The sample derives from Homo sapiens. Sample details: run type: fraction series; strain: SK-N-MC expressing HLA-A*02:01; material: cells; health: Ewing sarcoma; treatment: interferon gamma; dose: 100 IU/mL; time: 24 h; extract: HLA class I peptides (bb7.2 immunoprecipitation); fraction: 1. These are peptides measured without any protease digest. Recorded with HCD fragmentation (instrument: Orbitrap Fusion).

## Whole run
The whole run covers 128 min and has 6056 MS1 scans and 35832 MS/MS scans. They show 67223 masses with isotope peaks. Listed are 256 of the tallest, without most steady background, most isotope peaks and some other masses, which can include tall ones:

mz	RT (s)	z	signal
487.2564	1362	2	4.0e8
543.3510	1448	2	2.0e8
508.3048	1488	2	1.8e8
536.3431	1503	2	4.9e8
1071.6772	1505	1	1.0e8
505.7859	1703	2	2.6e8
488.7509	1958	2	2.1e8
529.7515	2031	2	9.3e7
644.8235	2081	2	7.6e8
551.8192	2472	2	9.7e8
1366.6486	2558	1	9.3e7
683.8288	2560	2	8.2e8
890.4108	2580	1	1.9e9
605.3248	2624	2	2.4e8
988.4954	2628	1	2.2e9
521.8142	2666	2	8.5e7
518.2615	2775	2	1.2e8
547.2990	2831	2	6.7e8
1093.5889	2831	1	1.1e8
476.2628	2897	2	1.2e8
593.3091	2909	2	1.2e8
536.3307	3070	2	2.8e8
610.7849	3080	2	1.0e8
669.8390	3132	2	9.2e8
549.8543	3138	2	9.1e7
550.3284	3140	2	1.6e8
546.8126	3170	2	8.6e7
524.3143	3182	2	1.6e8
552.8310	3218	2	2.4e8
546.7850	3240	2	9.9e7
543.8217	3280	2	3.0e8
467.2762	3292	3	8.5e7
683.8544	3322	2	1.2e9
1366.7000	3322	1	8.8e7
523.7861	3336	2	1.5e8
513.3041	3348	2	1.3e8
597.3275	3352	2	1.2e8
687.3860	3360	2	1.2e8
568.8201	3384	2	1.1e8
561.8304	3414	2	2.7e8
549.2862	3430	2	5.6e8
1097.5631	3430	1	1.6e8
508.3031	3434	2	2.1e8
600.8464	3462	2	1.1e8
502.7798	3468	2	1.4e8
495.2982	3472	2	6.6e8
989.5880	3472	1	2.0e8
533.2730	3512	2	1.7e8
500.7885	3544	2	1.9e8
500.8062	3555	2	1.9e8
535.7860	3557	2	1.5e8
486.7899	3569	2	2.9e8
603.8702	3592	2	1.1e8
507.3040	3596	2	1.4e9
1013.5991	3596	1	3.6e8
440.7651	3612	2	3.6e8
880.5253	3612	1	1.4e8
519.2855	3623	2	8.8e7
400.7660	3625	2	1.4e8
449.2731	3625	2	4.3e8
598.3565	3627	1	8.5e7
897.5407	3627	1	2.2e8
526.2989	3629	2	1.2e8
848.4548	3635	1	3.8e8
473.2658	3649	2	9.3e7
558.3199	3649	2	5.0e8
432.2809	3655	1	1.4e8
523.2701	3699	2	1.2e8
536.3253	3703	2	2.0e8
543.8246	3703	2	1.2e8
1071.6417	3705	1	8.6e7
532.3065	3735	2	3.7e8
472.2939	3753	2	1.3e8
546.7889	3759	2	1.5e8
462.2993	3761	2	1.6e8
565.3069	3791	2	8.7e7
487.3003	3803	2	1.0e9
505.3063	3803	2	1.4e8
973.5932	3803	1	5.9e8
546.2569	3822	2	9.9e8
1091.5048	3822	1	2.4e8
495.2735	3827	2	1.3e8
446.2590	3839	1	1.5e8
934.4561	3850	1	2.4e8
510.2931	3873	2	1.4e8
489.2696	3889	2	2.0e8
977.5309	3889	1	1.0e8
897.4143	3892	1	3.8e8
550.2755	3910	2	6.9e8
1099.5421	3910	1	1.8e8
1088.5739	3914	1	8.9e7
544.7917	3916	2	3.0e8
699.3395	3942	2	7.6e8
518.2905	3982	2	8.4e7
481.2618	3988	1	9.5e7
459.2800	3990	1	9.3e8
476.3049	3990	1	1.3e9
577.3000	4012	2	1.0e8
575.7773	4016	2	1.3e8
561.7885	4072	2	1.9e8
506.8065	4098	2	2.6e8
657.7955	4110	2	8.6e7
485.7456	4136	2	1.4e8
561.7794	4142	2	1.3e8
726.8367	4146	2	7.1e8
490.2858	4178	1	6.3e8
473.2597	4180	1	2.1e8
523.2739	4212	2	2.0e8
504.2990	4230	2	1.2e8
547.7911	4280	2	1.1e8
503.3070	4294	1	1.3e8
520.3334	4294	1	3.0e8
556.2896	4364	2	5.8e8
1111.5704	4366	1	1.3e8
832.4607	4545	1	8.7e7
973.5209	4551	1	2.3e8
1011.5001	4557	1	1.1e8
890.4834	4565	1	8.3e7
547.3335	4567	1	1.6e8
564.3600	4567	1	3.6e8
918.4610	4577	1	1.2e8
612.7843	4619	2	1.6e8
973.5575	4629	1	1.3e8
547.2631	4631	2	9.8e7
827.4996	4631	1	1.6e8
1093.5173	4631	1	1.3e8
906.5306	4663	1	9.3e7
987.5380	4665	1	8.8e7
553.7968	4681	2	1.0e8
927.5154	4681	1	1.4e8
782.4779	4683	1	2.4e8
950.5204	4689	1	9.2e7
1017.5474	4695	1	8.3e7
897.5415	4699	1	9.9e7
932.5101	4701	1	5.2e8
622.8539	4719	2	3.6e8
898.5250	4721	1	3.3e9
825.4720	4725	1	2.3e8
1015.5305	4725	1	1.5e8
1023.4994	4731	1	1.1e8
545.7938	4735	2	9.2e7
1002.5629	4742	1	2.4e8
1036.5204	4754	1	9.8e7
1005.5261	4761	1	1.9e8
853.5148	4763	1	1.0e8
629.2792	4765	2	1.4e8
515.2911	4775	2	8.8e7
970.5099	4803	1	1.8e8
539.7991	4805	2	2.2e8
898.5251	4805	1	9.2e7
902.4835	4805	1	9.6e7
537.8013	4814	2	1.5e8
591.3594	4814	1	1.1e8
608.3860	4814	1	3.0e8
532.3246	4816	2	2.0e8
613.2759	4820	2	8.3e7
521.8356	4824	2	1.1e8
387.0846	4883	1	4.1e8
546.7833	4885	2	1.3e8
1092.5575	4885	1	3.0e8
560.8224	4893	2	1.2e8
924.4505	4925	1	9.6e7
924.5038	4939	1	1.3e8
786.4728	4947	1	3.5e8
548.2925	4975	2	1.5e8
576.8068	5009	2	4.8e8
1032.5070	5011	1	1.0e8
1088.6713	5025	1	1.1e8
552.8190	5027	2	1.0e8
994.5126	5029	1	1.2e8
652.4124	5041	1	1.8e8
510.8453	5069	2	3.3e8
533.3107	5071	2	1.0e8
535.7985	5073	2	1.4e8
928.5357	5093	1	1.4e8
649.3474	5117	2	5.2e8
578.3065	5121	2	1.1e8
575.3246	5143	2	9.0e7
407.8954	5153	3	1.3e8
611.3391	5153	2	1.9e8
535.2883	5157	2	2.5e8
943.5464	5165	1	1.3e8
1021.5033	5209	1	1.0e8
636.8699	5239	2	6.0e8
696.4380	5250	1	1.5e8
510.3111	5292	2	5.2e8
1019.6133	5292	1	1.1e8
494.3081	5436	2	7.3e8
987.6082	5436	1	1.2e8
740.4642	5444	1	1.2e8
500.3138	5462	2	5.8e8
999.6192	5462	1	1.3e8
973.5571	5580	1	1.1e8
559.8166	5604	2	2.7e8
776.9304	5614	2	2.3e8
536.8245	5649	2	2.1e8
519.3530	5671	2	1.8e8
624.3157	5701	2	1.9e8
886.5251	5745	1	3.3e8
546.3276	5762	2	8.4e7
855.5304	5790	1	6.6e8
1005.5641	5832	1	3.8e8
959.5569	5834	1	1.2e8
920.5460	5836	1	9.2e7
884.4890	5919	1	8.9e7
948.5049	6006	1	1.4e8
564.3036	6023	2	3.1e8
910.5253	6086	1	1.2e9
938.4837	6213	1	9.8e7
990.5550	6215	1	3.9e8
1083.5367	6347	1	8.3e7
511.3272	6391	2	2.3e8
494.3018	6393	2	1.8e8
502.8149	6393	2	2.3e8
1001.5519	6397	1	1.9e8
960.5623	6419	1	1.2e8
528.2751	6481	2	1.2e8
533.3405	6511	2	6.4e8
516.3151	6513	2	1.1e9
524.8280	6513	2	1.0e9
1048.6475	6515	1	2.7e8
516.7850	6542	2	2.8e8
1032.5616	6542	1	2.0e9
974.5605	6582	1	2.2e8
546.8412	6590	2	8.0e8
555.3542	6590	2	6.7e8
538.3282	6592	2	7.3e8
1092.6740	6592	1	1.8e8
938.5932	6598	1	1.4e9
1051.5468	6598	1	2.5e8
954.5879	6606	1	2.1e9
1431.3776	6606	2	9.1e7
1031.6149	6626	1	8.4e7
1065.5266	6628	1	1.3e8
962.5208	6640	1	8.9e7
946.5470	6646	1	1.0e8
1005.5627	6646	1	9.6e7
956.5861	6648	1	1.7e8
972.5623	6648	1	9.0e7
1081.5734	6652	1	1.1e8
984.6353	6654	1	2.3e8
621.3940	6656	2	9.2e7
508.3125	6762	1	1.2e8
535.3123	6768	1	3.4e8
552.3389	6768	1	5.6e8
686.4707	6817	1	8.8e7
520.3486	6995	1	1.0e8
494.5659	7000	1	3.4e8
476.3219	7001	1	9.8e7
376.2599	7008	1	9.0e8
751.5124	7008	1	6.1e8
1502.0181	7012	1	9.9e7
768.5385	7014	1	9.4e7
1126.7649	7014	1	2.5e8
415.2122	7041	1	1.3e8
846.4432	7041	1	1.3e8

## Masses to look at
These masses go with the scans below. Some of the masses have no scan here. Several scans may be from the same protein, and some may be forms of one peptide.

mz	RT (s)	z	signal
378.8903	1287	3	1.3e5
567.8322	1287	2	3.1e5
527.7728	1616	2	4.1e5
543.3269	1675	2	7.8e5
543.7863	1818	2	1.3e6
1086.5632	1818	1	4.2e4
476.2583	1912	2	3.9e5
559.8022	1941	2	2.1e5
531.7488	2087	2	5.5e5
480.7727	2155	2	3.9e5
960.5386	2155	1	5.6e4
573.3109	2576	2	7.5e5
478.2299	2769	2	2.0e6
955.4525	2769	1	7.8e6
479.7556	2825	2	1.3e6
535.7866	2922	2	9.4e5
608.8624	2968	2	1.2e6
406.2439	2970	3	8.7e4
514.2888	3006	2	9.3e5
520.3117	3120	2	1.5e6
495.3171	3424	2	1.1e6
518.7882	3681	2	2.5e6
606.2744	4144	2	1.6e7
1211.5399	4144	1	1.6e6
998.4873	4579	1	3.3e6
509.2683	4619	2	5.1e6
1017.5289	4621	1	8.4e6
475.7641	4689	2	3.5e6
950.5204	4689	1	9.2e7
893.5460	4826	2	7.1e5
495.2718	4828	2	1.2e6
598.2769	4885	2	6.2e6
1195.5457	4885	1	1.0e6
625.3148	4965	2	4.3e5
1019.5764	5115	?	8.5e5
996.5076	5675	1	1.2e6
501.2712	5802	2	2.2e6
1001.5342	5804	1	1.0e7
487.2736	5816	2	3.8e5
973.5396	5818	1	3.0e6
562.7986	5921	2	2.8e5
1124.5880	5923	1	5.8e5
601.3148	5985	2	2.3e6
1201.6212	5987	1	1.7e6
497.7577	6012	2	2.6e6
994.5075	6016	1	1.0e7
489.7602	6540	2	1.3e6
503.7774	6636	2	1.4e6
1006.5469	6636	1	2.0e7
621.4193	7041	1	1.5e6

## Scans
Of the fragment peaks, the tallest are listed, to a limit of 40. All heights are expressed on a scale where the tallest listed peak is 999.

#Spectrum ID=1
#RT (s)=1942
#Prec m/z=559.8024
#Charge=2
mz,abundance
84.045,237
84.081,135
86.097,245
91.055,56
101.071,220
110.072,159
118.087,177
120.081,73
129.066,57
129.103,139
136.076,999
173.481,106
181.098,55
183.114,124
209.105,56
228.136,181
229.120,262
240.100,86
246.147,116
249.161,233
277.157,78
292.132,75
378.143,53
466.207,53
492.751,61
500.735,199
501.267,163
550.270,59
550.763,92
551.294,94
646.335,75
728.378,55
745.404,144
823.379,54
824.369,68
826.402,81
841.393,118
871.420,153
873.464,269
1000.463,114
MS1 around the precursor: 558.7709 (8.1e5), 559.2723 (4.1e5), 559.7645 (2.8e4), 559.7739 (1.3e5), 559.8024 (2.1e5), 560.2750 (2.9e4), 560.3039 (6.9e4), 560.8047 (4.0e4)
Peak assignments:
- y1 +V, 118.087
- y2 +Q, 246.147
- b5, 646.335
- b6 +V, 745.404
- b7 +Q, 873.464
- b8^2 +Q, 501.267
- y2-H2O, 228.136
- y2-NH3, 229.120
- b6-NH3, 728.378
- b8-NH3^2, 492.751
- parent-NH3^2, 551.294
- Q-NH3 immonium, 84.045
- K-NH3 immonium, 84.081
- Q immonium, 101.071
- F immonium, 120.081
ID: KQFQNVQQV (secure)

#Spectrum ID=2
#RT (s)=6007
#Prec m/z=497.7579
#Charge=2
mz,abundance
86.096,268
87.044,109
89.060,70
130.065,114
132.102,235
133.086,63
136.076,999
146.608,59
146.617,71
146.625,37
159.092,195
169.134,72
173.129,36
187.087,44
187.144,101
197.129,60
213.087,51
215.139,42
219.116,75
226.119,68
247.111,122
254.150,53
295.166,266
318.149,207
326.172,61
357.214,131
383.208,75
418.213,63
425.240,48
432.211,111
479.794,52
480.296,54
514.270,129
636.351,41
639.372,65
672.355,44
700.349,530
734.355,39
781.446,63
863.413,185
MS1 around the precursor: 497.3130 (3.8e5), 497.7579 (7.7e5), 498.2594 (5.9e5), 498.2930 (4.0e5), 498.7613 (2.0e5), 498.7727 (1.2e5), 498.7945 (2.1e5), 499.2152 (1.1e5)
Peak assignments:
- y1 +L, 132.102
- y2 +Y, 295.166
- b2 +M[Oxidation]V, 247.111
- b3 +A, 318.149
- b5 +PV, 514.270
- b6 +W, 700.349
- b7 +Y, 863.413
- b3-CH4SO, 254.150
- b6-CH4SO, 636.351
- a2, 219.116
- a6, 672.355
- int(PV-CO), 169.134
- int(PV), 197.129
- int(PVW), 383.208
- L/I immonium, 86.096
- Y immonium, 136.076
- W immonium, 159.092
ID: M[Oxidation]VAPVWYL (secure)

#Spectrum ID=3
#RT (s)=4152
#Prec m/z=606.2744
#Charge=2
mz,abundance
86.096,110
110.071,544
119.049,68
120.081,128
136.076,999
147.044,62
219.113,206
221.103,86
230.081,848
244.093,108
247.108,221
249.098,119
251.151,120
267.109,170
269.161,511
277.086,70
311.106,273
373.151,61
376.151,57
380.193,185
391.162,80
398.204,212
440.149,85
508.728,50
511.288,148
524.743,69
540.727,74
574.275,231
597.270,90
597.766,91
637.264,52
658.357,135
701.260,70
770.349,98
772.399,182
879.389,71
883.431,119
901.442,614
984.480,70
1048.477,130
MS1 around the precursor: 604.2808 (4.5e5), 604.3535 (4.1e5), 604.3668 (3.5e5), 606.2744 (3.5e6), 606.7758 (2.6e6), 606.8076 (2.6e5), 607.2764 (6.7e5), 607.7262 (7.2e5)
Peak assignments:
- y2 +HL, 269.161
- y3 +E, 398.204
- y4 +I, 511.288
- y5 +F, 658.357
- y6 +N, 772.399
- y7 +E, 901.442
- y8 +M[Oxidation], 1048.477
- y8^2, 524.743
- b2 +YM[Oxidation], 311.106
- b3 +E, 440.149
- b5 +NF, 701.260
- b8^2 +IEH, 540.727
- y2-H2O, 251.151
- y3-H2O, 380.193
- y7-H2O, 883.431
- y8-CH4SO, 984.480
- b2-CH4SO, 247.108
- b3-CH4SO, 376.151
- b5-CH4SO, 637.264
- b7-CH4SO, 879.389
- parent-CH4SO^2, 574.275
- parent-H2O^2, 597.270
- parent-NH3^2, 597.766
- int(EN), 244.093
- int(EH-H2O), 249.098
- int(EH), 267.109
- int(M[Oxidation]E), 277.086
- int(ENF-H2O), 373.151
- int(ENF), 391.162
- L/I immonium, 86.096
- H immonium, 110.071
- F immonium, 120.081
- Y immonium, 136.076
ID: YM[Oxidation]ENFIEHL (secure)

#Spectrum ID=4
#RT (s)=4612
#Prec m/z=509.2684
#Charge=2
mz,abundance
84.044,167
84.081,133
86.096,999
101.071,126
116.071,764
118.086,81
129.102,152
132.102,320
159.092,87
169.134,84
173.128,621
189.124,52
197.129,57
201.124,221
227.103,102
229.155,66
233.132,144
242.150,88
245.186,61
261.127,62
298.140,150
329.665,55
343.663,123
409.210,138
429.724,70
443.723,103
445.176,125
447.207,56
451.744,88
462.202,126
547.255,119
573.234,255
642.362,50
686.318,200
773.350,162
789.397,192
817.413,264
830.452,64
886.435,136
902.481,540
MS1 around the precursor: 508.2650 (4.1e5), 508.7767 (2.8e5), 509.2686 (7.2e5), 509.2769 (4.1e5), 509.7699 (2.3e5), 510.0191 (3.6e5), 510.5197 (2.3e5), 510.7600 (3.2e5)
Peak assignments:
- y1 +L, 132.102
- y2 +L, 245.186
- y7, 817.413
- b2 +SL, 201.124
- b7, 773.350
- b8 +L, 886.435
- b4-H2O, 409.210
- a2, 173.128
- int(PEA), 298.140
- int(PEAM[Oxidation]), 445.176
- int(PEAM[Oxidation]Q), 573.234
- int(PEAM[Oxidation]QL), 686.318
- E-H2O immonium, 84.044
- L/I immonium, 86.096
- Q immonium, 101.071
ID: SLPEAM[Oxidation]QLL (probable)

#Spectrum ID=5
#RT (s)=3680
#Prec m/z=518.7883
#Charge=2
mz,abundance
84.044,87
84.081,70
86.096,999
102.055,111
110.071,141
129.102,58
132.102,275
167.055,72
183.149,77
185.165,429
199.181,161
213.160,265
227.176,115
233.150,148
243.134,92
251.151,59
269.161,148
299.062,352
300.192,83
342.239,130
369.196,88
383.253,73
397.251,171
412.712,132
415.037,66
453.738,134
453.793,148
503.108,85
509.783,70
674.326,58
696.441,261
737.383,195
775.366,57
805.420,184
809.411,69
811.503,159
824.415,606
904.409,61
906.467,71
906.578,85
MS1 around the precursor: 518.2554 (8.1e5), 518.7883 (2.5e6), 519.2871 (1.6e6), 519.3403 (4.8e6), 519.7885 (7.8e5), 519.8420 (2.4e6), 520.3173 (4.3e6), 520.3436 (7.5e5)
Peak assignments:
- y1 +L, 132.102
- y2 +H, 269.161
- y6, 737.383
- y6^2, 369.196
- y7 +S, 824.415
- y7^2, 412.712
- b2 +VI, 213.160
- b3 +S, 300.192
- y2-H2O, 251.151
- a2, 185.165
- parent-H2O^2, 509.783
- int(EL), 243.134
- E-H2O immonium, 84.044
- L/I immonium, 86.096
- E immonium, 102.055
- H immonium, 110.071
ID: VISPELEHL (secure)
Probable co-eluting peptide: ILQKNVPIL (2+), giving b2 227.176, y3 342.239, b6 696.441, y7 811.503, b8 906.578

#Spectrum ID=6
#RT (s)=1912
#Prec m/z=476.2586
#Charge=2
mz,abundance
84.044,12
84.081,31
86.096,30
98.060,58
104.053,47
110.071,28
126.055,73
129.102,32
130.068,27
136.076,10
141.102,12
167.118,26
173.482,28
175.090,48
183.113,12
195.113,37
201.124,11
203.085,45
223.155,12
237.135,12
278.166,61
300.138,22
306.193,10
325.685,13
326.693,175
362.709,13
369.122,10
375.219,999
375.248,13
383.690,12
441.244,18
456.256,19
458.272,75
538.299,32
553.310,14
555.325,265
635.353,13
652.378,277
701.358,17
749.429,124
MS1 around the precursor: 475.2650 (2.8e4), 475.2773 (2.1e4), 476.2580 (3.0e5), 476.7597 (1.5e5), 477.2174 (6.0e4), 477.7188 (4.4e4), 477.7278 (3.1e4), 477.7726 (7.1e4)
Peak assignments:
- y4, 458.272
- y5 +P, 555.325
- y5^2, 278.166
- y6 +P, 652.378
- y6^2, 326.693
- y7 +P, 749.429
- y7^2, 375.219
- b2 +MA, 203.085
- b3 +P, 300.138
- y4-NH3, 441.244
- y5-NH3, 538.299
- y6-NH3, 635.353
- a2, 175.090
- int(PP-CO), 167.118
- int(PP), 195.113
- M immonium, 104.053
ID: MAPPPPRSV (secure)

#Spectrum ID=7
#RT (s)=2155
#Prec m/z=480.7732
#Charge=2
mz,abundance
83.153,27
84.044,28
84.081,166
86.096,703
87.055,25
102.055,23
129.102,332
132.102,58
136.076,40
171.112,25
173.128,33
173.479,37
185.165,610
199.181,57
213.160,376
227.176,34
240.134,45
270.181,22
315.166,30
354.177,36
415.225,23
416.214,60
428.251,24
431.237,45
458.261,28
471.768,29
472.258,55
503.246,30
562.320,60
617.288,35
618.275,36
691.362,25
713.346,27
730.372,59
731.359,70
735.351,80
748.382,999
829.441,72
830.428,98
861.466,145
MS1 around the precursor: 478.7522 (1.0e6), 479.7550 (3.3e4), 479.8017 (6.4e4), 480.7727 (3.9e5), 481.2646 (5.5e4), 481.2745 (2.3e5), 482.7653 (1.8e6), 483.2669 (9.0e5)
Peak assignments:
- y1 +L, 132.102
- y5, 562.320
- y6 +E, 691.362
- y7 +G, 748.382
- y8 +L, 861.466
- y8^2, 431.237
- b2 +VL, 213.160
- b3 +G, 270.181
- b8, 829.441
- b8^2, 415.225
- y3-H2O, 315.166
- y4-H2O, 416.214
- y7-H2O, 730.372
- y7-NH3, 731.359
- a2, 185.165
- parent-H2O^2, 471.768
- parent-NH3^2, 472.258
- int(LG), 171.112
- int(LGEK), 428.251
- E-H2O immonium, 84.044
- K-NH3 immonium, 84.081
- L/I immonium, 86.096
- N immonium, 87.055
- E immonium, 102.055
ID: VLGEKTSNL (secure)

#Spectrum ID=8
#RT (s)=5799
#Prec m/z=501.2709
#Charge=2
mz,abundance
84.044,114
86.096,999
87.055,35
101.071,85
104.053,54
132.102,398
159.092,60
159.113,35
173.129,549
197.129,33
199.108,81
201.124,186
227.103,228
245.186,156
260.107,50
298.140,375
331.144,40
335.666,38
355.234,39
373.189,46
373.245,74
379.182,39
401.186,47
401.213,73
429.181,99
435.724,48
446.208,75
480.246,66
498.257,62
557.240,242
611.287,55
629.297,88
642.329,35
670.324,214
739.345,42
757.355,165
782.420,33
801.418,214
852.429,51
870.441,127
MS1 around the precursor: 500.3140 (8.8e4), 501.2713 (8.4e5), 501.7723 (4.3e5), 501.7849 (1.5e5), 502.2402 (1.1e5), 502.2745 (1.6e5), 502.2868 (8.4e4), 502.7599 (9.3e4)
Relative to scan 4, this peptide measures about 16.00 Da lighter. The peaks in common include scan 4's b2, y1 and y2. Shifted by that mass: that scan's b7 to 757.355, b8 to 870.441, y7 to 801.418.
Peak assignments:
- y1 +L, 132.102
- y2 +L, 245.186
- y3 +Q, 373.245
- y7, 801.418
- b2 +SL, 201.124
- b5 +PEA, 498.257
- b6 +M, 629.297
- b7 +Q, 757.355
- b8 +L, 870.441
- y3-H2O, 355.234
- b5-H2O, 480.246
- b6-H2O, 611.287
- b7-H2O, 739.345
- b8-H2O, 852.429
- a2, 173.129
- int(PE-CO), 199.108
- int(PE), 227.103
- int(MQ), 260.107
- int(PEA), 298.140
- int(AMQ), 331.144
- int(MQL), 373.189
- int(PEAM), 429.181
- int(PEAMQ), 557.240
- int(PEAMQL), 670.324
- E-H2O immonium, 84.044
- L/I immonium, 86.096
- Q immonium, 101.071
- M immonium, 104.053
ID: SLPEAMQLL (secure)

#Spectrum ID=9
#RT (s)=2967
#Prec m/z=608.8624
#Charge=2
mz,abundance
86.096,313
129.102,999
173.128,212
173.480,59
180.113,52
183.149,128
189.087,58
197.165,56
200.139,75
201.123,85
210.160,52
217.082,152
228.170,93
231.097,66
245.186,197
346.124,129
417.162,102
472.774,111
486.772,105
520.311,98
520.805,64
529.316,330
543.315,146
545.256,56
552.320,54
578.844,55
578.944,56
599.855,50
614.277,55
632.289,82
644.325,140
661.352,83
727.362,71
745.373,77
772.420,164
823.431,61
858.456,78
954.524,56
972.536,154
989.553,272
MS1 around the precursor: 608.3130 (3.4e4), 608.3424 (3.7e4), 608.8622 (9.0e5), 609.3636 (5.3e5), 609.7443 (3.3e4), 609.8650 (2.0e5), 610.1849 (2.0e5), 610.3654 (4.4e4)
Peak assignments:
- y2 +LL, 245.186
- y9, 989.553
- b2 +KV, 228.170
- b6, 644.325
- b7 +K, 772.420
- b9 +SI, 972.536
- b9^2, 486.772
- b10^2 +L, 543.315
- b2-H2O, 210.160
- b9-H2O, 954.524
- parent-H2O^2, 599.855
- int(SEE), 346.124
- int(SEEA), 417.162
- L/I immonium, 86.096
ID: KVSEEAKSILL (secure)

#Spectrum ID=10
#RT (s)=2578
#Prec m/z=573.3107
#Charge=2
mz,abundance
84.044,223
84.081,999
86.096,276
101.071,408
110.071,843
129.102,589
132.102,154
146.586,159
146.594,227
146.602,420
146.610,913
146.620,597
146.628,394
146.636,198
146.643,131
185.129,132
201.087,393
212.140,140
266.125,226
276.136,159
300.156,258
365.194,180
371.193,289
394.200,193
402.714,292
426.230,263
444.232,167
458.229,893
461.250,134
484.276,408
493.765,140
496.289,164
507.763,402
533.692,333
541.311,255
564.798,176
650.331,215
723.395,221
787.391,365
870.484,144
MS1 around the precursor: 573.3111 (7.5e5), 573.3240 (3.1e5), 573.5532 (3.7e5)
Peak assignments:
- y1 +L, 132.102
- y4 +HQV, 496.289
- y7 +FQV, 870.484
- b2 +KM[Oxidation], 276.136
- b5 +FQV, 650.331
- b6 +H, 787.391
- b6^2, 394.200
- b7^2 +Q, 458.229
- b8^2 +V, 507.763
- b2-CH4SO, 212.140
- b6-CH4SO, 723.395
- parent-CH4SO^2, 541.311
- parent-NH3^2, 564.798
- int(QVH), 365.194
- Q-NH3 immonium, 84.044
- K-NH3 immonium, 84.081
- L/I immonium, 86.096
- Q immonium, 101.071
- H immonium, 110.071
ID: KM[Oxidation]FQVHQVL (secure)

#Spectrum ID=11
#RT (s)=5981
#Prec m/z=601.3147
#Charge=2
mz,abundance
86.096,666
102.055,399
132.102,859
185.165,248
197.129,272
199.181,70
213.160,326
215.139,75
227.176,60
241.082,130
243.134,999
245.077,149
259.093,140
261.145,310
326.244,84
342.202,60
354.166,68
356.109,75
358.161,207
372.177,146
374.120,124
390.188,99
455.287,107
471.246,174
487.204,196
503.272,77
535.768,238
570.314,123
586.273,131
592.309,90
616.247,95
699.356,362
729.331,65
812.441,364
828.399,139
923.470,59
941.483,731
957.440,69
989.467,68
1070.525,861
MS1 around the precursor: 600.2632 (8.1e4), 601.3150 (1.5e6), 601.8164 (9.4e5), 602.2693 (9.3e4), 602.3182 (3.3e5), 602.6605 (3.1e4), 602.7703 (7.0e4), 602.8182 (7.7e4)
Peak assignments:
- y1 +L, 132.102
- y2 +E, 261.145
- y3 +E, 390.188
- y4 +L, 503.272
- y8, 989.467
- b2 +VL, 213.160
- b3 +I, 326.244
- b4 +E, 455.287
- b5 +D, 570.314
- b6 +E, 699.356
- b7 +L, 812.441
- b8 +E, 941.483
- b9 +E, 1070.525
- y2-H2O, 243.134
- y3-H2O, 372.177
- y6-H2O, 729.331
- b8-H2O, 923.470
- a2, 185.165
- parent-H2O^2, 592.309
- int(LI-CO), 199.181
- int(LI), 227.176
- int(EE-H2O), 241.082
- int(ED), 245.077
- int(EE), 259.093
- int(EDE-H2O), 356.109
- int(IED), 358.161
- int(EDE), 374.120
- int(LIED), 471.246
- int(IEDE), 487.204
- L/I immonium, 86.096
- E immonium, 102.055
ID: VLIEDELEEL (secure)

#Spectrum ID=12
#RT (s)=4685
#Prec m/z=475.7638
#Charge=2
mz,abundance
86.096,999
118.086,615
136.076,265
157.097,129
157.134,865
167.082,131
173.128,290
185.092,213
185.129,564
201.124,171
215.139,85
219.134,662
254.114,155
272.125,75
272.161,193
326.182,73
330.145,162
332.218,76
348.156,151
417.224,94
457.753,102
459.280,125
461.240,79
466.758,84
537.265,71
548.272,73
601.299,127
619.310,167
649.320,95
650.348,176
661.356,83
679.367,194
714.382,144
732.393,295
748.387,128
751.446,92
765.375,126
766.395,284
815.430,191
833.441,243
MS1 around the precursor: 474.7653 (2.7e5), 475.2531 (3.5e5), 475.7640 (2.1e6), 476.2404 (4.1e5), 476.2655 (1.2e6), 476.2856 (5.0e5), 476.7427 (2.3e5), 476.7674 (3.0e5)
Peak assignments:
- y1 +V, 118.086
- y2 +T, 219.134
- y3 +L, 332.218
- y6 +PSY, 679.367
- y7 +S, 766.395
- b2 +AL, 185.129
- b3 +S, 272.161
- b6 +PSY, 619.310
- b7 +L, 732.393
- b8 +T, 833.441
- y2-H2O, 201.124
- y6-H2O, 661.356
- y7-H2O, 748.387
- b6-H2O, 601.299
- b7-H2O, 714.382
- b8-H2O, 815.430
- a2, 157.134
- parent-H2O^2, 466.758
- int(SP-CO), 157.097
- int(SP-H2O), 167.082
- int(SP), 185.092
- int(LT), 215.139
- int(SPS-H2O), 254.114
- int(SPS), 272.125
- int(PSY-H2O), 330.145
- int(PSY), 348.156
- int(PSYL), 461.240
- L/I immonium, 86.096
- Y immonium, 136.076
ID: ALSPSYLTV (secure)

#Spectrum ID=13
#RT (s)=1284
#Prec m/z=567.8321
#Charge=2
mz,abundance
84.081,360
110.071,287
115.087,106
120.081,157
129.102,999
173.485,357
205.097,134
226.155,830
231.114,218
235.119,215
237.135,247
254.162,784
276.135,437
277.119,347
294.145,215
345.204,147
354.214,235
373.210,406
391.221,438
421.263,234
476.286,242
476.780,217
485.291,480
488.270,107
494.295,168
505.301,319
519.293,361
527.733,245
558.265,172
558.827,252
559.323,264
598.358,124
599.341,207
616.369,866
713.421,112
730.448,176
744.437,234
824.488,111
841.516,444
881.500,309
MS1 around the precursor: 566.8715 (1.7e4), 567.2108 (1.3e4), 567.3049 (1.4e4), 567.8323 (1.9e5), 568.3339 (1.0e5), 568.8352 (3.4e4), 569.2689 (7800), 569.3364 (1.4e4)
Peak assignments:
- y2 +QF, 294.145
- y4 +PK, 519.293
- y6 +PK, 744.437
- y7 +H, 881.500
- b2 +RP, 254.162
- b3 +H, 391.221
- b4 +P, 488.270
- b5 +K, 616.369
- b6 +P, 713.421
- b7 +K, 841.516
- b7^2, 421.263
- b8^2 +Q, 485.291
- y2-H2O, 276.135
- y2-NH3, 277.119
- b2-NH3, 237.135
- b3-H2O, 373.210
- b5-H2O, 598.358
- b5-NH3, 599.341
- b7-NH3, 824.488
- b8-H2O^2, 476.286
- b8-NH3^2, 476.780
- parent-H2O^2, 558.827
- parent-NH3^2, 559.323
- int(PK), 226.155
- int(PH), 235.119
- int(PKQ), 354.214
- K-NH3 immonium, 84.081
- H immonium, 110.071
- F immonium, 120.081
ID: RPHPKPKQF (secure)

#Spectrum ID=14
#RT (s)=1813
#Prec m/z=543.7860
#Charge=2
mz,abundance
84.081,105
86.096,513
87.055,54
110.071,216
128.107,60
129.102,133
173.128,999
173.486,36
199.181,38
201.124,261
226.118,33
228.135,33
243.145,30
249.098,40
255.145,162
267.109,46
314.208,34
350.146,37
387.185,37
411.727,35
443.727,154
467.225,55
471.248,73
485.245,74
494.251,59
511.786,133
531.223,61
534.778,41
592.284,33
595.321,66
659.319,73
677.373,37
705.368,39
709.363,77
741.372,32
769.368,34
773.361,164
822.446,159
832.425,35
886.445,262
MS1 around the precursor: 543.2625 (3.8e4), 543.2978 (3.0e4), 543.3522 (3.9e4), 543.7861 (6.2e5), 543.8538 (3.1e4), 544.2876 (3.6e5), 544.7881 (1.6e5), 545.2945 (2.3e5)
Peak assignments:
- y2 +HV, 255.145
- y4 +M[Oxidation]E, 531.223
- y5 +K, 659.319
- y6 +N, 773.361
- y6^2, 387.185
- y7 +L, 886.445
- y7^2, 443.727
- b2 +SI, 201.124
- b3 +L, 314.208
- b7, 832.425
- b8^2 +H, 485.245
- y4-CH4SO, 467.225
- y5-CH4SO, 595.321
- y6-CH4SO, 709.363
- y7-CH4SO, 822.446
- y7-CH4SO^2, 411.727
- a2, 173.128
- parent-CH4SO^2, 511.786
- parent-H2O^2, 534.778
- int(LN), 228.135
- int(NK), 243.145
- int(EH-H2O), 249.098
- int(EH), 267.109
- K-NH3 immonium, 84.081
- L/I immonium, 86.096
- N immonium, 87.055
- H immonium, 110.071
ID: SILNKM[Oxidation]EHV (secure)

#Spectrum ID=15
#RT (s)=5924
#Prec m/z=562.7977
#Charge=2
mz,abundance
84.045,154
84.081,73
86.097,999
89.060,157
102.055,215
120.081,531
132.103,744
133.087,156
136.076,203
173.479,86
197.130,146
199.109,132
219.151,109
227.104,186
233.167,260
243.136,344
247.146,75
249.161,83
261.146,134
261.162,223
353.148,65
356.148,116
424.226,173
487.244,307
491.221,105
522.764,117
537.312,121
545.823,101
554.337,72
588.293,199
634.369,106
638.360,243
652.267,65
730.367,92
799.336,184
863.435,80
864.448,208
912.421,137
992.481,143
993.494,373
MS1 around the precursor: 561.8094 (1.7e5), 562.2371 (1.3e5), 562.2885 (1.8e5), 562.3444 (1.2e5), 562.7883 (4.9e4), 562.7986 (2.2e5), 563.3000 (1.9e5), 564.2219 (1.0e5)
Peak assignments:
- y1 +L, 132.103
- y2 +E, 261.146
- y4 +PE, 487.244
- y5 +T, 588.293
- b2 +FI, 261.162
- b3 +Y, 424.226
- b4 +I, 537.312
- b5 +T, 638.360
- b8 +PEE, 993.494
- y2-H2O, 243.136
- a2, 233.167
- int(TP), 199.109
- int(PE), 227.104
- int(PEE), 356.148
- E-H2O immonium, 84.045
- L/I immonium, 86.097
- E immonium, 102.055
- F immonium, 120.081
- Y immonium, 136.076
ID: FIYITPEEL (secure)

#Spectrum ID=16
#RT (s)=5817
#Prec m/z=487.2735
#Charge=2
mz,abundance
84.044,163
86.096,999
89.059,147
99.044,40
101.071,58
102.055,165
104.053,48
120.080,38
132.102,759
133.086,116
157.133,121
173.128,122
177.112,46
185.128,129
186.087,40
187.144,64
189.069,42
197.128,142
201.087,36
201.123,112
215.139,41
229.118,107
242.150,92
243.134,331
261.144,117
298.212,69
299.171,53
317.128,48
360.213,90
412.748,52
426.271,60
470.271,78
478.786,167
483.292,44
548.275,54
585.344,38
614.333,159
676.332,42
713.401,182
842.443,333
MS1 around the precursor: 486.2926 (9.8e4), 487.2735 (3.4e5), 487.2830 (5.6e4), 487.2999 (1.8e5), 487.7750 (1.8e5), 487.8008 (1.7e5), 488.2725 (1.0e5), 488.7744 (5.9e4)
Peak assignments:
- y1 +L, 132.102
- y2 +E, 261.144
- y3 +V, 360.213
- y5 +GM, 548.275
- y6 +Q, 676.332
- b2 +AL, 185.128
- b3 +L, 298.212
- b4 +Q, 426.271
- b5 +G, 483.292
- b6 +M, 614.333
- b7 +V, 713.401
- b8 +E, 842.443
- y2-H2O, 243.134
- a2, 157.133
- int(QG), 186.087
- int(GM), 189.069
- int(VE-CO), 201.123
- int(VE), 229.118
- int(LQ), 242.150
- int(LQG), 299.171
- int(QGM), 317.128
- E-H2O immonium, 84.044
- L/I immonium, 86.096
- Q immonium, 101.071
- E immonium, 102.055
- M immonium, 104.053
ID: ALLQGMVEL (secure)

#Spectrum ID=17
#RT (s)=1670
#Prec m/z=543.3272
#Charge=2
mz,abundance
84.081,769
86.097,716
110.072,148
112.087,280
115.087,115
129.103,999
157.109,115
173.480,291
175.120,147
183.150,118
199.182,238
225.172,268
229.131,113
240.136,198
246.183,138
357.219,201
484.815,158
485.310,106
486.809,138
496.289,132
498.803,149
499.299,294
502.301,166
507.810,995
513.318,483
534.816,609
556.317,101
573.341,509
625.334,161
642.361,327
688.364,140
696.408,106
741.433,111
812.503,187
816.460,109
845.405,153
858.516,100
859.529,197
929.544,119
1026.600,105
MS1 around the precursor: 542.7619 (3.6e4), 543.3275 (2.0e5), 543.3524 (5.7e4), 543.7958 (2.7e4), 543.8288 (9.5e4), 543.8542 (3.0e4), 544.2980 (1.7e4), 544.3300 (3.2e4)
Peak assignments:
- y5, 573.341
- y6 +D, 688.364
- y7 +K, 816.460
- y8 +L, 929.544
- b4, 513.318
- b5 +E, 642.361
- b6 +V, 741.433
- b8^2 +VR, 498.803
- y2-NH3, 229.131
- y5-NH3, 556.317
- b4-NH3, 496.289
- b5-NH3, 625.334
- parent-NH3^2, 534.816
- K-NH3 immonium, 84.081
- L/I immonium, 86.097
- R-NH3 immonium, 112.087
ID: RLKDEVVRA (secure)

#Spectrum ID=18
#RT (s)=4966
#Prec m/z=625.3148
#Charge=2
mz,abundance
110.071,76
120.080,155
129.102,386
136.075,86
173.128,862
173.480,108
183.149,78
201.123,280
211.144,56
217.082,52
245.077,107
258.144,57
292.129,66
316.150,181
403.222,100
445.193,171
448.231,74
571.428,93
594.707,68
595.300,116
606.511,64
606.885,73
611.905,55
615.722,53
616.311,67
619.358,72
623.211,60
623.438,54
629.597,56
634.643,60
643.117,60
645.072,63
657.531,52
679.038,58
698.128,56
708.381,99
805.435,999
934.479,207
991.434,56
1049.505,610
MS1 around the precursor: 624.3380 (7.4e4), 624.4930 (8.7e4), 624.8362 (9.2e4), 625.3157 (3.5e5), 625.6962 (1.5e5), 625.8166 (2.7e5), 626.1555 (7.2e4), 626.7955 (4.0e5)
Peak assignments:
- y2 +SW, 292.129
- y3 +R, 448.231
- y4 +F, 595.300
- y5 +L, 708.381
- y6 +P, 805.435
- y6^2, 403.222
- y7 +E, 934.479
- y8 +D, 1049.505
- b2 +SI, 201.123
- b3 +D, 316.150
- b4 +E, 445.193
- a2, 173.128
- parent-H2O^2, 616.311
- int(PL-CO), 183.149
- int(PL), 211.144
- int(DE-CO), 217.082
- int(DE), 245.077
- F immonium, 120.080
ID: SIDEPLFRSW (secure)

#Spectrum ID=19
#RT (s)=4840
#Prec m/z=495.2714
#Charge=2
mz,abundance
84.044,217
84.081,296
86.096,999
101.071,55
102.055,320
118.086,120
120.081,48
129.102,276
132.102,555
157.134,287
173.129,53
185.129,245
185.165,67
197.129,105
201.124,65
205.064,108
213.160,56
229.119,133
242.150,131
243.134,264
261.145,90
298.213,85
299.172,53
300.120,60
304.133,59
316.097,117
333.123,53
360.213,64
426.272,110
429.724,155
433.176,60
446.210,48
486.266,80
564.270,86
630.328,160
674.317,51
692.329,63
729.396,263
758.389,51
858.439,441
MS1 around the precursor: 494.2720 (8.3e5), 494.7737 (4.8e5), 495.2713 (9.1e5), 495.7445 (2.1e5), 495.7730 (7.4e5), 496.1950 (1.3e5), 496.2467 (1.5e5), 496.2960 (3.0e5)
Compared with scan 16, this peptide measures about 16.00 Da heavier. Recurring here: that scan's b2, b3, b4, y1, y2 and y3. Shifted by that mass: scan 16's b6 to 630.328, b7 to 729.396, b8 to 858.439, y5 to 564.270, y6 to 692.329.
Peak assignments:
- y1 +L, 132.102
- y2 +E, 261.145
- y3 +V, 360.213
- y5 +GM[Oxidation], 564.270
- y6 +Q, 692.329
- b2 +AL, 185.129
- b3 +L, 298.213
- b4 +Q, 426.272
- b6 +GM[Oxidation], 630.328
- b7 +V, 729.396
- b8 +E, 858.439
- y2-H2O, 243.134
- y6-H2O, 674.317
- a2, 157.134
- parent-H2O^2, 486.266
- int(VE-CO), 201.124
- int(GM[Oxidation]), 205.064
- int(VE), 229.119
- int(LQ), 242.150
- int(LQG), 299.172
- int(GM[Oxidation]V), 304.133
- int(QGM[Oxidation]), 333.123
- int(GM[Oxidation]VE), 433.176
- int(LQGM[Oxidation]), 446.210
- E-H2O immonium, 84.044
- L/I immonium, 86.096
- Q immonium, 101.071
- E immonium, 102.055
ID: ALLQGM[Oxidation]VEL (secure)

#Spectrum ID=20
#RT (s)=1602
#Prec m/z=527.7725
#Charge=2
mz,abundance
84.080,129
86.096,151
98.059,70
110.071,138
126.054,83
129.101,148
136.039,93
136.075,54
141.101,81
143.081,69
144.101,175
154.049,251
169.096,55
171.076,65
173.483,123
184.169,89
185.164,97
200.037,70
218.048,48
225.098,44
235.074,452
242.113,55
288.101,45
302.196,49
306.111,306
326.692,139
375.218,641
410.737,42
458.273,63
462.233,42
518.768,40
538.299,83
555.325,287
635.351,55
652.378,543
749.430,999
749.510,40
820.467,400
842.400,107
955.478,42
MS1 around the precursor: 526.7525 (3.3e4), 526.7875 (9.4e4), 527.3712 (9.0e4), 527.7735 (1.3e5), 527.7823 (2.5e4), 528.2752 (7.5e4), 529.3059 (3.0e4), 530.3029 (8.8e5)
Against scan 6, the neutral mass is about 103.03 Da heavier. The peaks in common include that scan's y4, y5, y6, y6^2, y7 and y7^2. Moved by the same mass: scan 6's b2 to 306.111 (b3 here).
Peak assignments:
- y4, 458.273
- y5 +P, 555.325
- y6 +P, 652.378
- y6^2, 326.692
- y7 +P, 749.430
- y7^2, 375.218
- y8 +A, 820.467
- y8^2, 410.737
- b2 +SM[Oxidation], 235.074
- b3 +A, 306.111
- y5-NH3, 538.299
- y6-NH3, 635.351
- b2-CH4SO, 171.076
- b3-CH4SO, 242.113
- b3-H2O, 288.101
- parent-H2O^2, 518.768
- int(AP-CO), 141.101
- int(AP), 169.096
ID: SM[Oxidation]APPPPRSV (secure)

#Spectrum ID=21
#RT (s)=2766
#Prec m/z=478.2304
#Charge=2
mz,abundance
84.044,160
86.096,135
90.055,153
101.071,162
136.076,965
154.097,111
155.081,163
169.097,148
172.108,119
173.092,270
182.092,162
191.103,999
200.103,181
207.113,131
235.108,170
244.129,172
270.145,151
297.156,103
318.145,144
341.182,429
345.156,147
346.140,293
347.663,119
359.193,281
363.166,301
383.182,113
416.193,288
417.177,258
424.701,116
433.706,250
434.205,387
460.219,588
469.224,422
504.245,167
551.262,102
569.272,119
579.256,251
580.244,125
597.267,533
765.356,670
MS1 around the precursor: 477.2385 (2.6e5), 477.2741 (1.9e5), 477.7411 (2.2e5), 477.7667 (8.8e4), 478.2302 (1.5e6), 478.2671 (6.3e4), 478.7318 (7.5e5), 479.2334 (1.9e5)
Peak assignments:
- y1 +A, 90.055
- y2 +T, 191.103
- y4 +PA, 359.193
- b2 +QA, 200.103
- b3 +Y, 363.166
- b4 +A, 434.205
- b5 +Y, 597.267
- b7 +PA, 765.356
- y2-H2O, 173.092
- y3-H2O, 244.129
- y4-H2O, 341.182
- y5-H2O, 504.245
- b2-H2O, 182.092
- b3-H2O, 345.156
- b3-NH3, 346.140
- b4-H2O, 416.193
- b4-NH3, 417.177
- b5-H2O, 579.256
- b5-NH3, 580.244
- a1, 101.071
- a2, 172.108
- a5, 569.272
- parent-H2O^2, 469.224
- int(PA), 169.097
- int(AY-CO), 207.113
- int(AY), 235.108
- int(PAT), 270.145
- Q-NH3 immonium, 84.044
- Y immonium, 136.076
ID: QAYAYPATA (secure)

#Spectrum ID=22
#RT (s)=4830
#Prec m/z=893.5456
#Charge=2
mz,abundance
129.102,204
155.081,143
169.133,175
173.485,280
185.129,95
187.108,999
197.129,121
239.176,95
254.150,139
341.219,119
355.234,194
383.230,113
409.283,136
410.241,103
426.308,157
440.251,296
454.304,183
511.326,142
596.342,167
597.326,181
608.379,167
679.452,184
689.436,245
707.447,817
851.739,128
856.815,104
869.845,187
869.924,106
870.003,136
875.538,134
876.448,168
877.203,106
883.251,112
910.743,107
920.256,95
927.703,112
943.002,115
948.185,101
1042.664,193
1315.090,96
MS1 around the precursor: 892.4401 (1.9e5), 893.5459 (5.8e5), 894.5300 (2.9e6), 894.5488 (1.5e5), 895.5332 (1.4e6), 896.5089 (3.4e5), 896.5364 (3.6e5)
Peak assignments: nothing assigned
ID: not identified

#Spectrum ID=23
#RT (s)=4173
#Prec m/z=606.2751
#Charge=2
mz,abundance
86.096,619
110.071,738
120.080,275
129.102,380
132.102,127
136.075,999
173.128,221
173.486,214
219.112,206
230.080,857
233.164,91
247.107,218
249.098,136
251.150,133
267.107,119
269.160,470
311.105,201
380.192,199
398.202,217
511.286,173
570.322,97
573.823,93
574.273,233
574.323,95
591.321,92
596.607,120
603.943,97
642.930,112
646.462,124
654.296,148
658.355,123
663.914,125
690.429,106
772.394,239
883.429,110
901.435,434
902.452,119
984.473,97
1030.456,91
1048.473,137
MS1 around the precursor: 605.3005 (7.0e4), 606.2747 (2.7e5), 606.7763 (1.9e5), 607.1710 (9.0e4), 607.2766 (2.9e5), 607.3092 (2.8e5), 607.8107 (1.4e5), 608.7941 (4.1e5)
The same precursor as scan 3 and at about the same time. The peaks in common include that scan's b2, y2, y3, y4, y5, y6, y7 and y8.
Peak assignments:
- y1 +L, 132.102
- y2 +H, 269.160
- y3 +E, 398.202
- y4 +I, 511.286
- y5 +F, 658.355
- y6 +N, 772.394
- y7 +E, 901.435
- y8 +M[Oxidation], 1048.473
- b2 +YM[Oxidation], 311.105
- y2-H2O, 251.150
- y3-H2O, 380.192
- y7-H2O, 883.429
- y8-CH4SO, 984.473
- y8-H2O, 1030.456
- b2-CH4SO, 247.107
- parent-CH4SO^2, 574.273
- int(EH-H2O), 249.098
- int(EH), 267.107
- L/I immonium, 86.096
- H immonium, 110.071
- F immonium, 120.080
- Y immonium, 136.075
ID: YM[Oxidation]ENFIEHL (secure)

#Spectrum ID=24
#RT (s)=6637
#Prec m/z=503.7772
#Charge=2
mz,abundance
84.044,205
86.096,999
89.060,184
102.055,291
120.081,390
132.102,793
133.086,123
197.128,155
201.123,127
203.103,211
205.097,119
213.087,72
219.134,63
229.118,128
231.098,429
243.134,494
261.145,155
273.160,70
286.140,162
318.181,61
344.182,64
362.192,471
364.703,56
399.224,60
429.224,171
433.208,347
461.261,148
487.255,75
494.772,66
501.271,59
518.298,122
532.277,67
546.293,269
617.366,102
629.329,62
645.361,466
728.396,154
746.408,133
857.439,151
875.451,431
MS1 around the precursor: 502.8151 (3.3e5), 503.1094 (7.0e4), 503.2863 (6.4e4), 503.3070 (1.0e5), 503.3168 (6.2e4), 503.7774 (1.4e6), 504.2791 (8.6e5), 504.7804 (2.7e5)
Peak assignments:
- y1 +L, 132.102
- y2 +E, 261.145
- y3 +T, 362.192
- y4 +V, 461.261
- b2 +FG, 205.097
- b3 +L, 318.181
- b4 +D, 433.208
- b5 +L, 546.293
- b6 +V, 645.361
- b7 +T, 746.408
- b8 +E, 875.451
- y2-H2O, 243.134
- y3-H2O, 344.182
- b7-H2O, 728.396
- b8-H2O, 857.439
- a5, 518.298
- a6, 617.366
- parent-H2O^2, 494.772
- int(VT), 201.123
- int(TE-CO), 203.103
- int(TE-H2O), 213.087
- int(LD), 229.118
- int(TE), 231.098
- int(GLD), 286.140
- int(GLDL), 399.224
- E-H2O immonium, 84.044
- L/I immonium, 86.096
- E immonium, 102.055
- F immonium, 120.081
ID: FGLDLVTEL (secure)

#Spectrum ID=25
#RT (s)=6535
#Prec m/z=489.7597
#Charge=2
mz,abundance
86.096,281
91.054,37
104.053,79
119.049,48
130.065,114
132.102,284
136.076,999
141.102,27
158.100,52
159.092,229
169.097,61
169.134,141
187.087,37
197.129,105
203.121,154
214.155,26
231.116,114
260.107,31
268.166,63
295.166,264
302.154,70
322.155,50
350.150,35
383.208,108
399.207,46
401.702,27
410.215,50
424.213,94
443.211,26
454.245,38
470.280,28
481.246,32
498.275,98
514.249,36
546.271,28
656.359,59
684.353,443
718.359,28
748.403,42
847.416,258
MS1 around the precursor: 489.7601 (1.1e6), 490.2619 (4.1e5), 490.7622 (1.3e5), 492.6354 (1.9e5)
Against scan 2, the neutral mass is about 16.00 Da lighter. The peaks in common include that scan's y1 and y2. Moved by the same mass: that scan's b2 to 231.116, b3 to 302.154, b5 to 498.275, b6 to 684.353, b7 to 847.416.
Peak assignments:
- y1 +L, 132.102
- y2 +Y, 295.166
- y3 +W, 481.246
- y6 +APV, 748.403
- b2 +MV, 231.116
- b3 +A, 302.154
- b4 +P, 399.207
- b5 +V, 498.275
- b6 +W, 684.353
- b7 +Y, 847.416
- a2, 203.121
- a5, 470.280
- a6, 656.359
- int(AP-CO), 141.102
- int(AP), 169.097
- int(PV-CO), 169.134
- int(PV), 197.129
- int(VAP), 268.166
- int(WY-CO), 322.155
- int(WY), 350.150
- int(PVW), 383.208
- int(APVW), 454.245
- int(PVWY), 546.271
- L/I immonium, 86.096
- M immonium, 104.053
- Y immonium, 136.076
- W immonium, 159.092
ID: MVAPVWYL (secure)

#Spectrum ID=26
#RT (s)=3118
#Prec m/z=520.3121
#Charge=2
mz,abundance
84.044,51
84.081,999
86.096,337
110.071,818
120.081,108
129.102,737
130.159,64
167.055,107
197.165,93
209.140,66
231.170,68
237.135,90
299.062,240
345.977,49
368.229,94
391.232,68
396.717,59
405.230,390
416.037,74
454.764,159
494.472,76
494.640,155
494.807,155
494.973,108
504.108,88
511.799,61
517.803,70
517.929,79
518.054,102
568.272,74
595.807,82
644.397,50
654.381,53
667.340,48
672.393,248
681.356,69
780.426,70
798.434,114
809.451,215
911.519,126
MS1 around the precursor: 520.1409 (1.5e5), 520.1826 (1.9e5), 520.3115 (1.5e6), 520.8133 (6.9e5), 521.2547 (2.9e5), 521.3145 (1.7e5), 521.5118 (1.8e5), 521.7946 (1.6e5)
Peak assignments:
- y2 +VL, 231.170
- y3 +H, 368.229
- y7, 798.434
- y8 +L, 911.519
- b6, 672.393
- b7 +H, 809.451
- b7^2, 405.230
- b8^2 +V, 454.764
- y7-H2O, 780.426
- b6-H2O, 654.381
- b7-NH3^2, 396.717
- a6, 644.397
- parent-NH3^2, 511.799
- int(HV-CO), 209.140
- int(HV), 237.135
- E-H2O immonium, 84.044
- K-NH3 immonium, 84.081
- L/I immonium, 86.096
- H immonium, 110.071
ID: KLETSLHVL (secure)

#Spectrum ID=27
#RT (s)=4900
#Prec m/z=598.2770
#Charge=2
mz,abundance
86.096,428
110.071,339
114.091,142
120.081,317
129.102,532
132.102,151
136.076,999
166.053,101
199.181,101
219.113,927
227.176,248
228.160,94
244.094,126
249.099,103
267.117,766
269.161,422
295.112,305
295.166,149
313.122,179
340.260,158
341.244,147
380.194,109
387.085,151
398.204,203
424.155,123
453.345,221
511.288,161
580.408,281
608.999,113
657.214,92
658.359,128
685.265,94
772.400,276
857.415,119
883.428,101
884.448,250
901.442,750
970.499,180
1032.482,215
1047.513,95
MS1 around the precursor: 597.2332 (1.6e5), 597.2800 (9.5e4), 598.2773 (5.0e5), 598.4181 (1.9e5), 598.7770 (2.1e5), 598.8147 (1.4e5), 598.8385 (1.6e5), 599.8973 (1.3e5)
Relative to scan 3, this peptide measures about 15.99 Da lighter. The peaks in common include scan 3's y2, y3, y4, y5, y6 and y7. Moved by the same mass: scan 3's b2 to 295.112, b3 to 424.155, b5 to 685.265, y8 to 1032.482.
Peak assignments:
- y1 +L, 132.102
- y2 +H, 269.161
- y3 +E, 398.204
- y4 +I, 511.288
- y5 +F, 658.359
- y6 +N, 772.400
- y7 +E, 901.442
- y8 +M, 1032.482
- b2 +YM, 295.112
- b3 +E, 424.155
- b5 +NF, 685.265
- y1-H2O, 114.091
- y3-H2O, 380.194
- y7-H2O, 883.428
- a2, 267.117
- int(EN), 244.094
- L/I immonium, 86.096
- H immonium, 110.071
- F immonium, 120.081
- Y immonium, 136.076
ID: YMENFIEHL (secure)

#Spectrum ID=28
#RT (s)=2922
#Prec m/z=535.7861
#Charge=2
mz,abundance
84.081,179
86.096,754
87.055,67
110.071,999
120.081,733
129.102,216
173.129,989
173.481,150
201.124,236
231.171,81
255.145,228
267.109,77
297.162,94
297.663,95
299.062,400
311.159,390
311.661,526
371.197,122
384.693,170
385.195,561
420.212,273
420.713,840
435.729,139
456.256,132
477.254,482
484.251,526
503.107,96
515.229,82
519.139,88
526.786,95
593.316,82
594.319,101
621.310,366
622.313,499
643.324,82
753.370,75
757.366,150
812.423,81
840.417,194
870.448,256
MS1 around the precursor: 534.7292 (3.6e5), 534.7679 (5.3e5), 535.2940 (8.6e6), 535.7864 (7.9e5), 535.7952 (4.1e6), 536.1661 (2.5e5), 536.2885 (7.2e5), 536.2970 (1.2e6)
Against scan 14, the neutral mass is about 16.00 Da lighter. The peaks in common include that scan's b2 and y2. Moved by the same mass, divided by the ion's charge: that scan's y4 to 515.229, y5 to 643.324, y6 to 757.366, y7 to 870.448, y7^2 to 435.729.
Peak assignments:
- y2 +HV, 255.145
- y4 +ME, 515.229
- y5 +K, 643.324
- y6 +N, 757.366
- y7 +L, 870.448
- y7^2, 435.729
- b2 +SI, 201.124
- a2, 173.129
- parent-H2O^2, 526.786
- K-NH3 immonium, 84.081
- L/I immonium, 86.096
- N immonium, 87.055
- H immonium, 110.071
ID: SILNKMEHV (secure)

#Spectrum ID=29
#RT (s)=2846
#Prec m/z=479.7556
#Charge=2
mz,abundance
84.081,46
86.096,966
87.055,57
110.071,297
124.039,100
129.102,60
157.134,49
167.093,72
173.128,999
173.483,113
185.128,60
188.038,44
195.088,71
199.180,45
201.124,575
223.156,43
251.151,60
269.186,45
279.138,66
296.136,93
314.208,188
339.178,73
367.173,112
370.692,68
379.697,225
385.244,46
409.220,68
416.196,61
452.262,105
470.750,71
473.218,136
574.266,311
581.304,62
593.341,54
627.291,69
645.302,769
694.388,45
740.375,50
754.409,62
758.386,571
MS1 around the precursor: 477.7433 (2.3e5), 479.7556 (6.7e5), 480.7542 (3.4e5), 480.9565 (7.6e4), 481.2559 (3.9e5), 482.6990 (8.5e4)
Peak assignments:
- y2 +LM[Oxidation], 279.138
- y3 +H, 416.196
- y4 +G, 473.218
- y5 +T, 574.266
- y6 +A, 645.302
- y7 +I, 758.386
- y7^2, 379.697
- b2 +SL, 201.124
- b3 +I, 314.208
- b4 +A, 385.244
- y4-CH4SO, 409.220
- y6-CH4SO, 581.304
- y6-H2O, 627.291
- y7-CH4SO, 694.388
- y7-H2O, 740.375
- y7-H2O^2, 370.692
- a2, 173.128
- parent-H2O^2, 470.750
- int(IA-CO), 157.134
- int(GH-CO), 167.093
- int(IA), 185.128
- int(GH), 195.088
- int(HL-CO), 223.156
- int(HL), 251.151
- int(TGH), 296.136
- int(ATGH), 367.173
- L/I immonium, 86.096
- H immonium, 110.071
ID: SLIATGHLM[Oxidation] (secure)

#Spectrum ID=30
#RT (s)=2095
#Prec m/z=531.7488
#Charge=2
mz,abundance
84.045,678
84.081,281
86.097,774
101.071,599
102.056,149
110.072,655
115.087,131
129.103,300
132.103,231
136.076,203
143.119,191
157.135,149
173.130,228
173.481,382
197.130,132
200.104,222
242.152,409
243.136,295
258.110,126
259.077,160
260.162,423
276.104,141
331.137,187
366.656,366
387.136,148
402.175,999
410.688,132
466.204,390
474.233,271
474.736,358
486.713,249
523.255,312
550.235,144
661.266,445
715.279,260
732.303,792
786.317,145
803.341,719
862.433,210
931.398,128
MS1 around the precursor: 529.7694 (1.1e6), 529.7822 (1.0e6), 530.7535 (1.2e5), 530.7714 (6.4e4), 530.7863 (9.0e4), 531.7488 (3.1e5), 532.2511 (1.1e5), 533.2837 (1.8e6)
Peak assignments:
- y1 +L, 132.103
- y2 +Q, 260.162
- b2 +QM[Oxidation], 276.104
- b5 +QEQ, 661.266
- b6 +A, 732.303
- b7 +A, 803.341
- b8 +Q, 931.398
- y2-H2O, 242.152
- y2-NH3, 243.136
- b2-NH3, 259.077
- b3-NH3, 387.136
- b6-NH3, 715.279
- b7-NH3, 786.317
- a1, 101.071
- int(QA), 200.104
- int(QE), 258.110
- E-H2O immonium, 84.045
- L/I immonium, 86.097
- E immonium, 102.056
ID: QM[Oxidation]QEQAAQL (secure)

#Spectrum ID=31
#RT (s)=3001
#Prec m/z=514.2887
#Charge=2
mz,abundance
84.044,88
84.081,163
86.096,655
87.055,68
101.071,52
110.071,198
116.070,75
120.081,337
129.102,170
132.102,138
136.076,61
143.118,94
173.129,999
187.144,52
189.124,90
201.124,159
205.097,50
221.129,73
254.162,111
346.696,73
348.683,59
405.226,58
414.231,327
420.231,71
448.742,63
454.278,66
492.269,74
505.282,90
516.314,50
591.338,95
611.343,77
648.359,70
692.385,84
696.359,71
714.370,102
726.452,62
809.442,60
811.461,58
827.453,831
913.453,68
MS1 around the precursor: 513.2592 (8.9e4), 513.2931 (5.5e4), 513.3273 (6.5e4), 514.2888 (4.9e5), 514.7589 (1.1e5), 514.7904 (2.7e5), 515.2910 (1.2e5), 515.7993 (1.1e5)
Peak assignments:
- y1 +L, 132.102
- y2 +G, 189.124
- y7, 827.453
- y7^2, 414.231
- b2 +SL, 201.124
- b4 +PR, 454.278
- b5 +H, 591.338
- b6 +T, 692.385
- b6^2, 346.696
- b7^2 +F, 420.231
- b8^2 +G, 448.742
- y7-H2O, 809.442
- y7-H2O^2, 405.226
- a2, 173.129
- parent-H2O^2, 505.282
- int(FG), 205.097
- int(PR), 254.162
- int(PRHT), 492.269
- int(PRHTFG), 696.359
- L/I immonium, 86.096
- H immonium, 110.071
- F immonium, 120.081
ID: SLPRHTFGL (secure)

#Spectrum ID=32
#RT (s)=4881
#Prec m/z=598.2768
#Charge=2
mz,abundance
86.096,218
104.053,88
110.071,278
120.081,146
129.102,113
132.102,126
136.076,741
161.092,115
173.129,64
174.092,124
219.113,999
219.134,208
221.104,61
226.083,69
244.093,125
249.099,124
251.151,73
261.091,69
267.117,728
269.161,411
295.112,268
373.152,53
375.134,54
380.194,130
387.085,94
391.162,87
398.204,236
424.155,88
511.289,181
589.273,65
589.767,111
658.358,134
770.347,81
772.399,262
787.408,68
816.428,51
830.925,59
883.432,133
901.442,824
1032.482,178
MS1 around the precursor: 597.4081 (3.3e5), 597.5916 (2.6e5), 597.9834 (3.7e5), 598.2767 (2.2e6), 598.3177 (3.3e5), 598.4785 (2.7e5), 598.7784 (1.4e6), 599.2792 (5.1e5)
Same precursor as scan 27 and at about the same time. Recurring here: that scan's y1, y2, y3, y4, y5, y6, y7 and y8.
Peak assignments:
- y1 +L, 132.102
- y2 +H, 269.161
- y3 +E, 398.204
- y4 +I, 511.289
- y5 +F, 658.358
- y6 +N, 772.399
- y7 +E, 901.442
- y8 +M, 1032.482
- b2 +YM, 295.112
- b3 +E, 424.155
- y2-H2O, 251.151
- y3-H2O, 380.194
- y7-H2O, 883.432
- a2, 267.117
- parent-H2O^2, 589.273
- parent-NH3^2, 589.767
- int(EN-H2O), 226.083
- int(EN), 244.093
- int(ME), 261.091
- int(ENF-H2O), 373.152
- int(MEN), 375.134
- int(ENF), 391.162
- L/I immonium, 86.096
- M immonium, 104.053
- H immonium, 110.071
- F immonium, 120.081
- Y immonium, 136.076
ID: YMENFIEHL (secure)

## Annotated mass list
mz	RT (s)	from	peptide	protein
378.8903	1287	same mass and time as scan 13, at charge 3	RPHPKPKQF	RIGI
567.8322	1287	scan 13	RPHPKPKQF	RIGI
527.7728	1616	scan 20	SM[Oxidation]APPPPRSV	CBLL1
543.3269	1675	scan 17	RLKDEVVRA	SMC1A
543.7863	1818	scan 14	SILNKM[Oxidation]EHV	SYNE2
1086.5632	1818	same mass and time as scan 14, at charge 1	SILNKM[Oxidation]EHV	SYNE2
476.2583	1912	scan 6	MAPPPPRSV	CBLL1
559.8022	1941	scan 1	KQFQNVQQV	RNF213
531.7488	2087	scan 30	QM[Oxidation]QEQAAQL	GBP5
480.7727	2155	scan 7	VLGEKTSNL	SMC1A
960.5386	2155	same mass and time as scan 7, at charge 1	VLGEKTSNL	SMC1A
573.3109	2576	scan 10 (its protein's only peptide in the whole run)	KM[Oxidation]FQVHQVL	UBAC2 (rests on one peptide)
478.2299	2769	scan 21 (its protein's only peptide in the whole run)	QAYAYPATA	DDX5 (rests on one peptide)
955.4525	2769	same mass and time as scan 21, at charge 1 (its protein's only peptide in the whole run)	QAYAYPATA	DDX5 (rests on one peptide)
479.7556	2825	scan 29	SLIATGHLM[Oxidation]	TSR1
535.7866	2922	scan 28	SILNKMEHV	SYNE2
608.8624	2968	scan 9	KVSEEAKSILL	RNF213
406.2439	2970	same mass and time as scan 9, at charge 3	KVSEEAKSILL	RNF213
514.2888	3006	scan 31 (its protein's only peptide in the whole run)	SLPRHTFGL	TMEM205 (rests on one peptide)
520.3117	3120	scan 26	KLETSLHVL	SYNE2
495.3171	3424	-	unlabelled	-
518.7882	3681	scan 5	VISPELEHL	RNF213
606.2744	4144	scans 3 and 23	YM[Oxidation]ENFIEHL	RNF213
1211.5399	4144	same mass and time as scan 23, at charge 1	YM[Oxidation]ENFIEHL	RNF213
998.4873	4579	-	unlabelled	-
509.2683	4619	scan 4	SLPEAM[Oxidation]QLL	TSR1
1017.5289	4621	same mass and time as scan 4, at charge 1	SLPEAM[Oxidation]QLL	TSR1
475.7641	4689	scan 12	ALSPSYLTV	RNF213
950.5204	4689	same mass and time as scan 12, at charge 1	ALSPSYLTV	RNF213
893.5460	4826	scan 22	unlabelled	-
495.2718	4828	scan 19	ALLQGM[Oxidation]VEL	SYNE2
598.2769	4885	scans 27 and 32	YMENFIEHL	RNF213
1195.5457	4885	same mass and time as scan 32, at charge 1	YMENFIEHL	RNF213
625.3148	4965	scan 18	SIDEPLFRSW	RNF213
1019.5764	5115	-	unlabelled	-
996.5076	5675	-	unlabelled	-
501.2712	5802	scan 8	SLPEAMQLL	TSR1
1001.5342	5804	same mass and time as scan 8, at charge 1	SLPEAMQLL	TSR1
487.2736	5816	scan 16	ALLQGMVEL	SYNE2
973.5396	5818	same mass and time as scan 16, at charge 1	ALLQGMVEL	SYNE2
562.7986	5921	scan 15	FIYITPEEL	DDRGK1
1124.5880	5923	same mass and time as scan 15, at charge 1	FIYITPEEL	DDRGK1
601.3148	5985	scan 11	VLIEDELEEL	SYNE2
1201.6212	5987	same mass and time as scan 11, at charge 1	VLIEDELEEL	SYNE2
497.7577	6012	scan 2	M[Oxidation]VAPVWYL	DDRGK1
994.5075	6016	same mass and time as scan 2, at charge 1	M[Oxidation]VAPVWYL	DDRGK1
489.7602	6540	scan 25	MVAPVWYL	DDRGK1
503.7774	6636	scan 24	FGLDLVTEL	RNF213
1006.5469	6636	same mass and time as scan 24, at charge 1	FGLDLVTEL	RNF213
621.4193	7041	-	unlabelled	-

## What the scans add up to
- Scans 1, 3, 5, 9, 12, 18, 23, 24, 27 and 32: 7 peptides of E3 ubiquitin-protein ligase RNF213 (RNF213, Q63HN8). These scans cover residues 752-761, 773-781, 839-847, 1655-1663, 3249-3259, 4684-4692 and 4796-4804 of its 5207 residues.
- Scans 2, 15 and 25: 2 peptides of DDRGK domain-containing protein 1 (DDRGK1, Q96HY6). These scans cover residues 1-8 and 268-276 of its 314 residues.
- Scans 4, 8 and 29: 2 peptides of Pre-rRNA-processing protein TSR1 homolog (TSR1, Q2NL82). These scans cover residues 95-103 and 677-685 of its 804 residues.
- Scans 6 and 20: 2 peptides of E3 ubiquitin-protein ligase Hakai (CBLL1, Q75N03). These scans cover residues 268-277 of its 491 residues.
- Scans 7 and 17: 2 peptides of Structural maintenance of chromosomes protein 1A (SMC1A, Q14683). These scans cover residues 48-56 and 211-219 of its 1233 residues.
- Scans 11, 14, 16, 19, 26 and 28: 4 peptides of Nesprin-2 (SYNE2, Q8WXH0). These scans cover residues 1722-1730, 3157-3165, 4742-4750 and 6320-6329 of its 6885 residues.